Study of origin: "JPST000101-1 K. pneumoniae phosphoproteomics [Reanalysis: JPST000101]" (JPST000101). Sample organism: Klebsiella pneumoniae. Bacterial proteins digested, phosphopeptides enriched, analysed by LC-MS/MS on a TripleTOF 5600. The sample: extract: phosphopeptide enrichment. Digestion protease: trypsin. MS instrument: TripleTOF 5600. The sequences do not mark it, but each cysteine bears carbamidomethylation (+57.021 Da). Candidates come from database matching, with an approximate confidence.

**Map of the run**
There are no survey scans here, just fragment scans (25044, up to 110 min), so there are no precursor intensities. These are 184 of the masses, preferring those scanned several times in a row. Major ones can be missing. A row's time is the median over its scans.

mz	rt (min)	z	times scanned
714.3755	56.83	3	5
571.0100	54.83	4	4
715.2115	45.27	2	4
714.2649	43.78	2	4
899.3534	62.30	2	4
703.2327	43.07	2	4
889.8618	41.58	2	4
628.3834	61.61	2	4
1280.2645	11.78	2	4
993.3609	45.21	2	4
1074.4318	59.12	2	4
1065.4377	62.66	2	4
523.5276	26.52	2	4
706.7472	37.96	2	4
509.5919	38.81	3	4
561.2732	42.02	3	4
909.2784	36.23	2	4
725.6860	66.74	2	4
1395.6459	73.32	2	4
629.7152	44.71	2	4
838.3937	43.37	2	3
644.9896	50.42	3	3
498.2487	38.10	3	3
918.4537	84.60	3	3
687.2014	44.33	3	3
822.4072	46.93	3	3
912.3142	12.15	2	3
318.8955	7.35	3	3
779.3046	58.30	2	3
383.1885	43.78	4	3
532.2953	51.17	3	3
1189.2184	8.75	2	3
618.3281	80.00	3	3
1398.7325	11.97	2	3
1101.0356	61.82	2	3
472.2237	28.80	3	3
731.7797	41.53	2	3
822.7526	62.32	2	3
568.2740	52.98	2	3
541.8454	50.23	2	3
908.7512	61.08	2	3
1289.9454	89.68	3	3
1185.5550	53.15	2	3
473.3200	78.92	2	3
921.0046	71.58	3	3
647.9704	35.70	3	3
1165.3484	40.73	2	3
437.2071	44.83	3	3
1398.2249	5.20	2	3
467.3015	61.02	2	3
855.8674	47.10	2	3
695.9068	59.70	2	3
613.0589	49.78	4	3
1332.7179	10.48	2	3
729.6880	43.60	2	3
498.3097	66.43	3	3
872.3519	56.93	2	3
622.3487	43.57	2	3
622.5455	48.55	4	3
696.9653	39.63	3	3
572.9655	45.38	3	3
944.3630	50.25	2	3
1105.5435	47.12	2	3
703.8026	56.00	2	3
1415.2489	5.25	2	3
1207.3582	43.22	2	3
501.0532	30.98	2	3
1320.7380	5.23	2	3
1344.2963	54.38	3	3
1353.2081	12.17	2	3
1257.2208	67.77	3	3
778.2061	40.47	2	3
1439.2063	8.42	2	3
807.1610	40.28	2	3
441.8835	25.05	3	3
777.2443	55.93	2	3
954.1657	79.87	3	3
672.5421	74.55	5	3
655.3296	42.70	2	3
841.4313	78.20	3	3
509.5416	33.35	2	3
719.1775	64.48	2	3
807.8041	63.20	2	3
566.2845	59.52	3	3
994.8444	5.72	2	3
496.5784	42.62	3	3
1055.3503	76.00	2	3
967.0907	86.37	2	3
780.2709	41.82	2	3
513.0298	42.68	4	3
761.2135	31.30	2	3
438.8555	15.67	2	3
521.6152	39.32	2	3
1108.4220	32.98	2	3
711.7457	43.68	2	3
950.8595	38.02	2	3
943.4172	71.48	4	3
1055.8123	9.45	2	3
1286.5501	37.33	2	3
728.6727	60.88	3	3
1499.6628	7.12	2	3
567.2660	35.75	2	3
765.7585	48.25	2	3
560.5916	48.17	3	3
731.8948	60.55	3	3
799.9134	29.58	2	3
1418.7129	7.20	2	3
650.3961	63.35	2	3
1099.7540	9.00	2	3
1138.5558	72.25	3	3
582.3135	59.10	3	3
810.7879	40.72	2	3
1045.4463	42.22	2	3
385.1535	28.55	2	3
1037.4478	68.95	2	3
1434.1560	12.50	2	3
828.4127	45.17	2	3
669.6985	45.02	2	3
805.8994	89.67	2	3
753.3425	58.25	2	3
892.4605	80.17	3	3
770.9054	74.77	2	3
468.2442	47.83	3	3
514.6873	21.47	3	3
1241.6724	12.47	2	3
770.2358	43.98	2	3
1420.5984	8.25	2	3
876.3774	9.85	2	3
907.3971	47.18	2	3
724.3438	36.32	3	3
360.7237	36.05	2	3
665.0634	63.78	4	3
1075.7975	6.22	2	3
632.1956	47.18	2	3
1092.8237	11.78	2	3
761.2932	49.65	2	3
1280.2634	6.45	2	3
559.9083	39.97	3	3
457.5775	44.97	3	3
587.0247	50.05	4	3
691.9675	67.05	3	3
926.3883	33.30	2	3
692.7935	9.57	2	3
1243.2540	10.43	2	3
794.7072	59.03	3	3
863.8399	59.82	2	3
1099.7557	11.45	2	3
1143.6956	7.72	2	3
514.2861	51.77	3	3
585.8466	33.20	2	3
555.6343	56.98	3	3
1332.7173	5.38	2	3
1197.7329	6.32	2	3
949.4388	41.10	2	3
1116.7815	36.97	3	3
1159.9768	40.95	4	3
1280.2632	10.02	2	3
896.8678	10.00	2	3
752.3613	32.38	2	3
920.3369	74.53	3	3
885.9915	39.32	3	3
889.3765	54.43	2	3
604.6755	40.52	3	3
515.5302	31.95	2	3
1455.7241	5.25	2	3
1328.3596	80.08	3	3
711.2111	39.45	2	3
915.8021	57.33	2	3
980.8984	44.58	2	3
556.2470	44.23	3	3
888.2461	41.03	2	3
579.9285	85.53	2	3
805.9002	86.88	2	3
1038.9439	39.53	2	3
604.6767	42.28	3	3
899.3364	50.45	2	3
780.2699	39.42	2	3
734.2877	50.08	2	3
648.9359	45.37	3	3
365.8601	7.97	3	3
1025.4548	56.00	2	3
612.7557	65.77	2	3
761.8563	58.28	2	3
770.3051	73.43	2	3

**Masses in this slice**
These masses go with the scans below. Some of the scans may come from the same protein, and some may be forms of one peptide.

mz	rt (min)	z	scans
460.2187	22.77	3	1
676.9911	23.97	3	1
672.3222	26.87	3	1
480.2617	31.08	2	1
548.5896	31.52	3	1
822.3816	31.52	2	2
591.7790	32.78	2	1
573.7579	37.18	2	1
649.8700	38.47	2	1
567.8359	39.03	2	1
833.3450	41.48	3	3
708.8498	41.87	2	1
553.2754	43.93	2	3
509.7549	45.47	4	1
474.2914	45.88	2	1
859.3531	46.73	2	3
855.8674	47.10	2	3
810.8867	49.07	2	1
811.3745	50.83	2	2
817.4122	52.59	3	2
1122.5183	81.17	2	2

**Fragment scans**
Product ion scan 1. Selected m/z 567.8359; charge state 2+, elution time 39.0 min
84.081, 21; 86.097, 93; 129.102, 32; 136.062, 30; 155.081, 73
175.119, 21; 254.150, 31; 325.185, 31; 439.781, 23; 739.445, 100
Interpreted peaks: 175.119 y1+ | 739.445 y7+ | 155.081 b2+ | 254.150 b3+ | 325.185 b4+ | 86.097 immonium L/I
Putative IDs:
#1 PGVAAPIIGPSR 90%
Protein: L-glyceraldehyde 3-phosphate reductase (gpr_1, A0A8D6SW41)

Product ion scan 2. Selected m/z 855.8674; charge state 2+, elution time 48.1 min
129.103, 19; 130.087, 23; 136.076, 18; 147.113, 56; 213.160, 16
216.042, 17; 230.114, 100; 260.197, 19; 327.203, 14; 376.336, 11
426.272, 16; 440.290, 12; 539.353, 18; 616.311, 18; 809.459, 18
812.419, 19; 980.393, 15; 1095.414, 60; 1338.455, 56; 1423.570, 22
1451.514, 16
Interpreted peaks: 147.113 y1+ | 260.197 y2+ | 616.311 y4+ | 980.393 b8+ | 1095.414 b9+ | 1338.455 b10+ | 1451.514 b11+ | 129.103 y1-H2O+ | 130.087 y1-NH3+ | 136.076 immonium Y | 216.042 immonium Y(ph)
Putative IDs:
#1 SDYEDRVDDY(+79.97)IIK 90%
Protein: Pole-localizer protein TmaR (tmaR, A6TBB2)

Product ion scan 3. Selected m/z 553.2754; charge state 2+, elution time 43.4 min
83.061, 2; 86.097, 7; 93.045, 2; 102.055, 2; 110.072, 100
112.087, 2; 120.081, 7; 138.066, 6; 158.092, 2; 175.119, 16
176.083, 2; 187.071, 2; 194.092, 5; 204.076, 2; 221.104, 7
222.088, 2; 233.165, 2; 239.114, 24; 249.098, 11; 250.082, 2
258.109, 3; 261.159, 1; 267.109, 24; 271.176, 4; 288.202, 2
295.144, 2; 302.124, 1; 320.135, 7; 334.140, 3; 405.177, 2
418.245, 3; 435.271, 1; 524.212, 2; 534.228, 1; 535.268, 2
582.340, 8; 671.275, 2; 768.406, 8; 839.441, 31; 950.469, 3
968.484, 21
Interpreted peaks: 175.119 y1+ | 288.202 y2+ | 435.271 y3+ | 582.340 y4+ | 768.406 y6+ | 839.441 y7+ | 968.484 y8+ | 267.109 b2+ | 524.212 b5+ | 671.275 b6+ | 158.092 y1-NH3+ | 271.176 y2-NH3+ | 418.245 y3-NH3+ | 950.469 y8-H2O+ | 249.098 b2-H2O+ | 320.135 b3-H2O+ | 239.114 a2+ | 187.071 internal-GE | 233.165 internal-FI-CO | 258.109 internal-EAG | 261.159 internal-FI | 295.144 internal-FF | 334.140 internal-GEF | 405.177 internal-AGEF | 86.097 immonium L/I | 102.055 immonium E | 110.072 immonium H | 112.087 immonium R-NH3 | 120.081 immonium F
Putative IDs:
#1 HEAGEFFIR 99%
Protein: Outer membrane protein W (ompW, A0A377W2I9)

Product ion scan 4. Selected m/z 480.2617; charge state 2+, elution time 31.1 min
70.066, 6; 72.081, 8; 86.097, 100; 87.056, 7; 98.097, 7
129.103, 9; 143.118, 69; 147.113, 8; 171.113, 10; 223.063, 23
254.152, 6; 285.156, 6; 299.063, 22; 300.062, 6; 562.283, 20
Interpreted peaks: 147.113 y1+ | 562.283 y5+ | 171.113 b2+ | 285.156 b3+ | 129.103 y1-H2O+ | 143.118 a2+ | 86.097 immonium L/I | 87.056 immonium N
Putative IDs:
#1 GLNLTDAQK 98%
Protein: ATP-independent periplasmic protein-refolding chaperone (KPZU09_20870, A0A919HYE4)

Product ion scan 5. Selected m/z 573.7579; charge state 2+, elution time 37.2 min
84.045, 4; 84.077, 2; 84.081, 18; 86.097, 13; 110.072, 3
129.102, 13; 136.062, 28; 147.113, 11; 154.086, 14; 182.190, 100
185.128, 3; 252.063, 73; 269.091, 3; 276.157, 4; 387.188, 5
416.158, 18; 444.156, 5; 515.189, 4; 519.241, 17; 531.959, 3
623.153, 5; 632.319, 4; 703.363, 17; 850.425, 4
Interpreted peaks: 147.113 y1+ | 276.157 y2+ | 519.241 y4+ | 703.363 y6+ | 444.156 b3+ | 129.102 y1-H2O+ | 416.158 a3+ | 84.045 immonium E-H2O | 84.081 immonium K-NH3 | 86.097 immonium L/I
Putative IDs:
#1 YLS(+79.97)LAENEK 55%
#2 Y(+79.97)LSLAENEK 40%
The fragments leave the site open.
Protein: Glf (glf, A0A2L0WT55)

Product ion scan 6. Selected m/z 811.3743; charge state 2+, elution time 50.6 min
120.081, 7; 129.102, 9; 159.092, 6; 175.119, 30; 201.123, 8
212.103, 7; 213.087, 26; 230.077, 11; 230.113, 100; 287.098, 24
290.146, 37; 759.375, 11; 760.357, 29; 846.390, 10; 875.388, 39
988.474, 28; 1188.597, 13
Interpreted peaks: 175.119 y1+ | 290.146 y2+ | 760.357 y7+ | 875.388 y8+ | 988.474 y9+ | 1188.597 y11+ | 230.077 b2+ | 287.098 b3+ | 201.123 internal-TV | 120.081 immonium F
Putative IDs:
#1 DNGFTVLDAGQVN(+0.98)DR 98%
Protein: Agmatinase (speB, A6TDU9)

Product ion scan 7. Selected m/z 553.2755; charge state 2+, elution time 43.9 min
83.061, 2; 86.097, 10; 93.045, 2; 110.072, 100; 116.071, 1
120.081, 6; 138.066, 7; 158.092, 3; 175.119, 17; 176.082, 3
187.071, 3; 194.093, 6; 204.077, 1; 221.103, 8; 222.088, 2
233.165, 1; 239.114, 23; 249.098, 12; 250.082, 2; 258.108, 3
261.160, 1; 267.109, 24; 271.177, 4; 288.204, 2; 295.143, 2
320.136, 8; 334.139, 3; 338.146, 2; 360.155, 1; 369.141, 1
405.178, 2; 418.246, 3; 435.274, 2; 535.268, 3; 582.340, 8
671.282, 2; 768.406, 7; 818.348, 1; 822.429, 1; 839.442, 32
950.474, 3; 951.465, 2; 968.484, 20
The same precursor as scan 3. The peaks in common include scan 3's b6+, y1+, y2+, y3+, y4+, y6+, y7+ and y8+.
Interpreted peaks: 175.119 y1+ | 288.204 y2+ | 435.274 y3+ | 582.340 y4+ | 768.406 y6+ | 839.442 y7+ | 968.484 y8+ | 267.109 b2+ | 338.146 b3+ | 671.282 b6+ | 818.348 b7+ | 158.092 y1-NH3+ | 271.177 y2-NH3+ | 418.246 y3-NH3+ | 950.474 y8-H2O+ | 951.465 y8-NH3+ | 249.098 b2-H2O+ | 320.136 b3-H2O+ | 239.114 a2+ | 187.071 internal-GE | 233.165 internal-FI-CO | 258.108 internal-EAG | 261.160 internal-FI | 295.143 internal-FF | 334.139 internal-GEF | 405.178 internal-AGEF | 86.097 immonium L/I | 110.072 immonium H | 120.081 immonium F
Putative IDs:
#1 HEAGEFFIR 99%
Protein: Outer membrane protein W (ompW, A0A377W2I9)

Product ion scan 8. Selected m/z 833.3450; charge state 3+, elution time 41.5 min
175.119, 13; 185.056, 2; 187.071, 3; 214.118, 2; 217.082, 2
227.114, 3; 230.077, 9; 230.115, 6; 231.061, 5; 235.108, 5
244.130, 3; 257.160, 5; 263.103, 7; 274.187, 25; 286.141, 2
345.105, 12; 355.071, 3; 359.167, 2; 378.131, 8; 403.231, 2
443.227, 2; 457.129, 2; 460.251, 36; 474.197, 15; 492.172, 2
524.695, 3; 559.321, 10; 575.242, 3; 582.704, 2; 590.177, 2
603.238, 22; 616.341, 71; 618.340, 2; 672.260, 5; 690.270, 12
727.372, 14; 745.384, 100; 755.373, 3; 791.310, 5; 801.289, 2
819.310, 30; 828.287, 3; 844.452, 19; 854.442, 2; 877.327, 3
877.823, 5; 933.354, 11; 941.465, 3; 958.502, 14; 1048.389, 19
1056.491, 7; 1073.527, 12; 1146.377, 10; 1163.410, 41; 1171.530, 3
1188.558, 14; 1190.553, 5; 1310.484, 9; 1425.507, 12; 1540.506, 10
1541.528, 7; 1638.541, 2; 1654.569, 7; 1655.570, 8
Interpreted peaks: 175.119 y1+ | 274.187 y2+ | 403.231 y3+ | 460.251 y4+ | 559.321 y5+ | 616.341 y6+ | 745.384 y7+ | 844.452 y8+ | 958.502 y9+ | 1073.527 y10+ | 1188.558 y11+ | 359.167 b3+ | 474.197 b4+ | 603.238 b5+ | 690.270 b6+ | 819.310 b7+ | 933.354 b8+ | 1048.389 b9+ | 524.695 b9++ | 1163.410 b10+ | 1310.484 b11+ | 1425.507 b12+ | 1654.569 b14+ | 877.327 b15++ | 257.160 y2-NH3+ | 443.227 y4-NH3+ | 727.372 y7-H2O+ | 941.465 y9-NH3+ | 1056.491 y10-NH3+ | 1171.530 y11-NH3+ | 227.114 b2-NH3+ | 672.260 b6-H2O+ | 1146.377 b10-NH3+ | 575.242 a5+ | 187.071 internal-EG | 214.118 internal-NV | 217.082 internal-ES | 230.077 internal-ND | 231.061 internal-DD | 235.108 internal-DF-CO | 263.103 internal-DF | 286.141 internal-VEG | 345.105 internal-NDD | 378.131 internal-DDF | 492.172 internal-NDDF | 877.823 b15++ iso1 | 1655.570 b14+ iso1
Putative IDs:
#1 SRDDESENDDFDDNVEGVGEVR 99%
Protein: Cell division protein ZipA (zipA, A6TC48)

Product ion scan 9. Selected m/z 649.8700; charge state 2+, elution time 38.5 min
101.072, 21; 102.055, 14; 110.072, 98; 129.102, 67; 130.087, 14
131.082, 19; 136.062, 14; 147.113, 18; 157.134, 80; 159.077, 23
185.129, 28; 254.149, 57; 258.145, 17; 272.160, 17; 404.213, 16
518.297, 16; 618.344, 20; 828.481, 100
Interpreted peaks: 147.113 y1+ | 404.213 y3+ | 618.344 y5+ | 828.481 y7+ | 185.129 b2+ | 272.160 b3+ | 129.102 y1-H2O+ | 130.087 y1-NH3+ | 258.145 y2-NH3+ | 254.149 b3-H2O+ | 157.134 a2+ | 131.082 internal-SA-CO | 159.077 internal-SA | 101.072 immonium Q | 102.055 immonium E
Putative IDs:
#1 AISAQPITLEQK 99%
Protein: Intermembrane phospholipid transport system binding protein MlaC (mlaC, A0A2X3F906)

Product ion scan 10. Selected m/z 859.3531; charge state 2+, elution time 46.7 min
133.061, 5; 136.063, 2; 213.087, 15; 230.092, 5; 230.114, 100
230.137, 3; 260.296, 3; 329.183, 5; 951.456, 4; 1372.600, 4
Interpreted peaks: 230.114 y2+ | 329.183 y3+ | 213.087 y2-NH3+
Putative IDs:
#1 MMFATPCEEYEVNP 60%
Protein: Citrate synthase (gltA, A0A7X1HT02), if the peptide is right

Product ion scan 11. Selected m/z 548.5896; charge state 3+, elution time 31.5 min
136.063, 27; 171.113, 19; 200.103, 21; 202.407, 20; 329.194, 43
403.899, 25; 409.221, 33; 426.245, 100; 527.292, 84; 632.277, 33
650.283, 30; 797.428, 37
Interpreted peaks: 329.194 y3+ | 426.245 y4+ | 527.292 y5+ | 797.428 y8+ | 409.221 y4-NH3+ | 650.283 b6-H3PO4+ | 171.113 internal-VA | 200.103 internal-AQ
Putative IDs:
#1 S(+79.97)HNDTIVAQATPPGR 80%
#2 SHNDT(+79.97)IVAQATPPGR 10%
The fragments leave the site open.
Protein: tRNA modification GTPase MnmE (mnmE, A6TG09)

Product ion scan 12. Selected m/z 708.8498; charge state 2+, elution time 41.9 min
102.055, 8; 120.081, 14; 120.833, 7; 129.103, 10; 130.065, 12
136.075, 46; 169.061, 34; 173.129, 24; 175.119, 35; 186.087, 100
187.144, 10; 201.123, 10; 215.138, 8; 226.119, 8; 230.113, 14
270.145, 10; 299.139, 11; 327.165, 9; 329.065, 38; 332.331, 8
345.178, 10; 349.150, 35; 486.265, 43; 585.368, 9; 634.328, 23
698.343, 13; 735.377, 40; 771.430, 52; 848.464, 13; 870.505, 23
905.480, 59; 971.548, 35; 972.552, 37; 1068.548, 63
Interpreted peaks: 175.119 y1+ | 634.328 y6+ | 735.377 y7+ | 848.464 y8+ | 905.480 y9+ | 1068.548 y10+ | 186.087 b2+ | 349.150 b3+ | 169.061 b2-NH3+ | 187.144 internal-IT-CO | 215.138 internal-IT | 226.119 internal-AGP | 230.113 internal-TAG | 327.165 internal-TAGP | 136.075 immonium Y
Putative IDs:
#1 GQYYGITAGPAYR 99%
Protein: Outer membrane protein X (ompX, A0A377TR31)

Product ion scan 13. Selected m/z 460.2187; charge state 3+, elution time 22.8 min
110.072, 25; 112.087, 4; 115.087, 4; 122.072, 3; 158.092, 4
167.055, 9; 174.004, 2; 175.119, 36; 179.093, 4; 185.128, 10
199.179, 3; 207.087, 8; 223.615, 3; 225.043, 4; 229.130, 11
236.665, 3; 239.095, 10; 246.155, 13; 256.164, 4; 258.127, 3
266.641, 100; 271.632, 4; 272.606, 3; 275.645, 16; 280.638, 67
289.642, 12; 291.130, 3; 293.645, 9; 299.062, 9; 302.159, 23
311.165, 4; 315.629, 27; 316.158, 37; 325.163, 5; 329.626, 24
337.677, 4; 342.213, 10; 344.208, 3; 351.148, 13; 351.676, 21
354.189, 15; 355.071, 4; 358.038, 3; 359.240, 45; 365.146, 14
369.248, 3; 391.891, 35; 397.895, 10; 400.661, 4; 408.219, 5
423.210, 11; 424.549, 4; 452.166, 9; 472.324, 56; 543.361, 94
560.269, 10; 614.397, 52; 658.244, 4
Interpreted peaks: 175.119 y1+ | 246.155 y2+ | 359.240 y3+ | 472.324 y4+ | 236.665 y4++ | 158.092 y1-NH3+ | 229.130 y2-NH3+ | 342.213 y3-NH3+ | 112.087 immonium R-NH3
Putative IDs:
#1 YFDS(+79.97)EGKLLAR 40%
#2 Y(+79.97)FDSEGKLLAR 5%
The fragments leave the site open.
Protein: Helix-turn-helix domain-containing protein (BL124_00033030, A0A1L5CG07), if the peptide is right

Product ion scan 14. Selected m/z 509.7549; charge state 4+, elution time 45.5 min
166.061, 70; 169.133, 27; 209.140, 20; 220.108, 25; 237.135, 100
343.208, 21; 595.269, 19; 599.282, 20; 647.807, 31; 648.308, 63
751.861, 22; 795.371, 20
Interpreted peaks: 343.208 y3+ | 795.371 y7+ | 599.282 y11++ | 647.807 y12++ | 751.861 y14++ | 237.135 b2+ | 209.140 a2+
Putative IDs:
#1 VHPVTHAPHGAHGEHEAPR 90%
Protein: Cell division protein ZipA (zipA, A6TC48)

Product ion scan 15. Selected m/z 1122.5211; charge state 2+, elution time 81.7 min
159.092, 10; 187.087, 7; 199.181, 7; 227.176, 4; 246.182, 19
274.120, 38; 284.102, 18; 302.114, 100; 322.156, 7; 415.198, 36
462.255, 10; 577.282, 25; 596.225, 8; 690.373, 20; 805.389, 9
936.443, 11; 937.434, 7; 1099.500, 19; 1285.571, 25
Interpreted peaks: 246.182 y2+ | 462.255 y4+ | 577.282 y5+ | 690.373 y6+ | 805.389 y7+ | 936.443 y8+ | 1099.500 y9+ | 1285.571 y10+ | 302.114 b2+ | 415.198 b3+ | 284.102 b2-H2O+ | 274.120 a2+ | 199.181 internal-LL-CO | 227.176 internal-LL | 159.092 immonium W
Putative IDs:
#1 DWLLNMSVWYMDIDTDVK 99%
Protein: Outer membrane protein W (ompW, A0A377W2I9)

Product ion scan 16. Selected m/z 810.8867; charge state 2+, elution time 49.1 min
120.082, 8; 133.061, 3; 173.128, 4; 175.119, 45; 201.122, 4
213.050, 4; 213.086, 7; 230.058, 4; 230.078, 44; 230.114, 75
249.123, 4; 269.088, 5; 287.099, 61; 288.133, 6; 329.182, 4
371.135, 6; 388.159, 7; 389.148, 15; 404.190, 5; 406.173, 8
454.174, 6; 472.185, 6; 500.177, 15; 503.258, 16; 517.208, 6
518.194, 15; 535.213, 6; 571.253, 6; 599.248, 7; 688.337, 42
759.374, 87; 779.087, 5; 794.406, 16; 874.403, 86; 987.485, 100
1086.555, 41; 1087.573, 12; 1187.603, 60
Compared with scan 6, the neutral mass is about 0.98 Da lighter. The peaks in common include scan 6's b2+, b3+ and y1+. Shifted by that mass: that scan's y7+ to 759.374, y8+ to 874.403, y9+ to 987.485, y11+ to 1187.603.
Interpreted peaks: 175.119 y1+ | 404.190 y3+ | 503.258 y4+ | 688.337 y6+ | 759.374 y7+ | 874.403 y8+ | 987.485 y9+ | 1086.555 y10+ | 1187.603 y11+ | 230.078 b2+ | 287.099 b3+ | 535.213 b5+ | 213.050 b2-NH3+ | 269.088 b3-H2O+ | 517.208 b5-H2O+ | 518.194 b5-NH3+ | 173.128 internal-TV-CO | 201.122 internal-TV | 249.123 internal-FT | 120.082 immonium F
Putative IDs:
#1 DNGFTVLDAGQVNDR 99%
Protein: Agmatinase (speB, A6TDU9)

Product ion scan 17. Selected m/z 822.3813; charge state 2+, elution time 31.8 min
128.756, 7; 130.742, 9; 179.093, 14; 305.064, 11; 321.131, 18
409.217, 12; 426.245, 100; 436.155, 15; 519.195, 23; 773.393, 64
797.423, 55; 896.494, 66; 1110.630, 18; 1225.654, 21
Interpreted peaks: 426.245 y4+ | 797.423 y8+ | 896.494 y9+ | 1110.630 y11+ | 1225.654 y12+ | 305.064 b2+ | 409.217 y4-NH3+ | 321.131 b3-H3PO4+ | 436.155 b4-H3PO4+ | 773.393 precursor-H3PO4++
Putative IDs:
#1 S(+79.97)HNDTIVAQATPPGR 90%
Protein: tRNA modification GTPase MnmE (mnmE, A6TG09)

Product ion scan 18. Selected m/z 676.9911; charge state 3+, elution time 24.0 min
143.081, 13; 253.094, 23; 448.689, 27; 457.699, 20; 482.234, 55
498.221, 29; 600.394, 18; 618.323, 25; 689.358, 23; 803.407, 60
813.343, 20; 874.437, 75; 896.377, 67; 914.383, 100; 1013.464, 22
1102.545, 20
Interpreted peaks: 618.323 y6+ | 689.358 y7+ | 803.407 y8+ | 874.437 y9+ | 482.234 b5+ | 813.343 b8+ | 914.383 b9+ | 457.699 b9++ | 1013.464 b10+ | 896.377 b9-H2O+ | 448.689 b9-H2O++ | 498.221 b10-H2O++ | 143.081 internal-AA
Putative IDs:
#1 ATTHATDDTVAAANANANTAK 90%
Protein: Uncharacterized protein (NCTC9637_05046, A0A377W872)

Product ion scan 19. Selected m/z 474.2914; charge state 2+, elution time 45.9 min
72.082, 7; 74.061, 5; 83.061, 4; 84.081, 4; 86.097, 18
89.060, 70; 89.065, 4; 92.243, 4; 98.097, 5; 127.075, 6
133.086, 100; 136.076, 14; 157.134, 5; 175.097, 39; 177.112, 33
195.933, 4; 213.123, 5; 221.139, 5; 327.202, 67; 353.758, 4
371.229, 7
Interpreted peaks: nothing assigned
Putative IDs: unidentified

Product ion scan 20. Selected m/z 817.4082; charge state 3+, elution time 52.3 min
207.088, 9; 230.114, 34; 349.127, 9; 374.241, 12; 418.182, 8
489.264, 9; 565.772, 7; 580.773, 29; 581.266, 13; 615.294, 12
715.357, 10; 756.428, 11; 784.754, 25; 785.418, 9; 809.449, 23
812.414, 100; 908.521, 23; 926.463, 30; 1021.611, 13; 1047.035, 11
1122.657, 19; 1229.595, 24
Interpreted peaks: nothing assigned
Putative IDs: unassigned

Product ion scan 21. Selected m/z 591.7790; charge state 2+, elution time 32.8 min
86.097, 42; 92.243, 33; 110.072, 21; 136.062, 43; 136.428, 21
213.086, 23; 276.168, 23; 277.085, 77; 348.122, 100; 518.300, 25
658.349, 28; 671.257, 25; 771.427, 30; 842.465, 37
Interpreted peaks: 276.168 y2+ | 518.300 y4+ | 277.085 b2+ | 348.122 b3+ | 658.349 y6-CH4SO+ | 213.086 b2-CH4SO+ | 86.097 immonium L/I
Putative IDs:
#1 M(+15.99)EALGM(+15.99)IETR 90%
Protein: Bacterial microcompartment shell protein EutM (cchA, A6TC80)

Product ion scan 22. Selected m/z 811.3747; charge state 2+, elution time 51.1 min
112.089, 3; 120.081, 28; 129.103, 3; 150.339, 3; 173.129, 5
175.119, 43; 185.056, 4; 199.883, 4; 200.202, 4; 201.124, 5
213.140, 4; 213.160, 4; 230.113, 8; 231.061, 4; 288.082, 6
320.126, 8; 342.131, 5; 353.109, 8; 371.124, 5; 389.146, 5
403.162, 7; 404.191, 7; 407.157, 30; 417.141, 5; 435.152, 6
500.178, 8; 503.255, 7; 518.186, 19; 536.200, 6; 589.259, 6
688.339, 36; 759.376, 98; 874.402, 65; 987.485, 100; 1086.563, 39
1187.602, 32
Against scan 16, this peptide measures about 0.98 Da heavier. Shared peaks include scan 16's y3+, y4+, y6+, y7+, y8+, y9+, y10+ and y11+. Shifted by that mass: that scan's b2+ to 231.061, b3+ to 288.082, b5+ to 536.200.
Interpreted peaks: 175.119 y1+ | 404.191 y3+ | 503.255 y4+ | 688.339 y6+ | 759.376 y7+ | 874.402 y8+ | 987.485 y9+ | 1086.563 y10+ | 1187.602 y11+ | 231.061 b2+ | 288.082 b3+ | 435.152 b4+ | 536.200 b5+ | 417.141 b4-H2O+ | 518.186 b5-H2O+ | 407.157 a4+ | 173.129 internal-TV-CO | 201.124 internal-TV | 213.160 internal-VL | 320.126 internal-N(+0.98)GF | 120.081 immonium F
Putative IDs:
#1 DN(+0.98)GFTVLDAGQVNDR 98%
Protein: Agmatinase (speB, A6TDU9)

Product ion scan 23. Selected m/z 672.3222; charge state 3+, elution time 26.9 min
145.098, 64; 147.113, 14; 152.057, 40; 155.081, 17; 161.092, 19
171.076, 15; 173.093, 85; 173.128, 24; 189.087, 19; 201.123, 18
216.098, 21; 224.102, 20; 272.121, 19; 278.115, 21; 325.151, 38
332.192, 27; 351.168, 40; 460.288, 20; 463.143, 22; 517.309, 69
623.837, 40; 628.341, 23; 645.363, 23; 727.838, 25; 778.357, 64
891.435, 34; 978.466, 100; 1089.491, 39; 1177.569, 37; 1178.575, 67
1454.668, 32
Interpreted peaks: 147.113 y1+ | 332.192 y3+ | 460.288 y4+ | 517.309 y5+ | 645.363 y6+ | 891.435 y8+ | 978.466 y9+ | 1177.569 y11+ | 1454.668 y14+ | 727.838 y14++ | 778.357 y15++ | 173.093 b2+ | 628.341 y6-NH3+ | 1089.491 y10-NH3+ | 155.081 b2-H2O+ | 145.098 a2+ | 161.092 internal-TS-CO | 171.076 internal-TS-H2O | 173.128 internal-TV-CO | 189.087 internal-TS | 201.123 internal-TV | 216.098 internal-QS | 278.115 internal-GGY
Putative IDs:
#1 ATSTVTGGYAQSDMQGKANK 99%
Protein: Outer membrane protein X (ompX, A0A377TR31)

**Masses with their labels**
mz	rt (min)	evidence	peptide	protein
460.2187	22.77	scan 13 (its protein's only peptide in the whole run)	YFDS(+79.97)EGKLLAR (only a guess)	Helix-turn-helix domain-containing protein (A0A1L5CG07), if the peptide is right (rests on one peptide)
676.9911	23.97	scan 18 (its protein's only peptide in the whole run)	ATTHATDDTVAAANANANTAK	Uncharacterized protein (A0A377W872) (rests on one peptide)
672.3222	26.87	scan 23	ATSTVTGGYAQSDMQGKANK	ompX
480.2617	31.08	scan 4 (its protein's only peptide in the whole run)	GLNLTDAQK	ATP-independent periplasmic protein-refolding chaperone (A0A919HYE4) (rests on one peptide)
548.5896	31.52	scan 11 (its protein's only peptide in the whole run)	S(+79.97)HNDTIVAQATPPGR (site uncertain)	mnmE (rests on one peptide)
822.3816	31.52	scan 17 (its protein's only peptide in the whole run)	S(+79.97)HNDTIVAQATPPGR	mnmE (rests on one peptide)
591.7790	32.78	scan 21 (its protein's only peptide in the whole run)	M(+15.99)EALGM(+15.99)IETR	cchA (rests on one peptide)
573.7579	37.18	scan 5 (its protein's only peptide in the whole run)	YLS(+79.97)LAENEK (site uncertain)	glf (rests on one peptide)
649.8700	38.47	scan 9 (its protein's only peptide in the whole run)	AISAQPITLEQK	mlaC (rests on one peptide)
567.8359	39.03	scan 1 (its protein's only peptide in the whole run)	PGVAAPIIGPSR	L-glyceraldehyde 3-phosphate reductase (A0A8D6SW41) (rests on one peptide)
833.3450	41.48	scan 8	SRDDESENDDFDDNVEGVGEVR	zipA
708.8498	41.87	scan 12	GQYYGITAGPAYR	ompX
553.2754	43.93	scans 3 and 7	HEAGEFFIR	ompW
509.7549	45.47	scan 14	VHPVTHAPHGAHGEHEAPR	zipA
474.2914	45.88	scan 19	no label	-
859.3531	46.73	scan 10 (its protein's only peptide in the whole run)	MMFATPCEEYEVNP (uncertain)	gltA, if the peptide is right (rests on one peptide)
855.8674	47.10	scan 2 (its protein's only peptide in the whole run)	SDYEDRVDDY(+79.97)IIK	tmaR (rests on one peptide)
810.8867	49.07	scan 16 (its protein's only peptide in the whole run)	DNGFTVLDAGQVNDR	speB (rests on one peptide)
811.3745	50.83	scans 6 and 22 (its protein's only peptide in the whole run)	DNGFTVLDAGQVN(+0.98)DR	speB (rests on one peptide)
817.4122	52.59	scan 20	no label	-
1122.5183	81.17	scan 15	DWLLNMSVWYMDIDTDVK	ompW

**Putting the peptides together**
- Scans 3, 7 and 15: 2 peptides of Outer membrane protein W (ompW, A0A377W2I9). These scans cover residues 22-30 and 168-185 of its 255 residues.
- Scans 8 and 14: 2 peptides of Cell division protein ZipA (zipA, A6TC48). These scans cover residues 46-86 of its 353 residues.
- Scans 12 and 23: 2 peptides of Outer membrane protein X (ompX, A0A377TR31). These scans cover residues 25-44 and 83-95 of its 176 residues.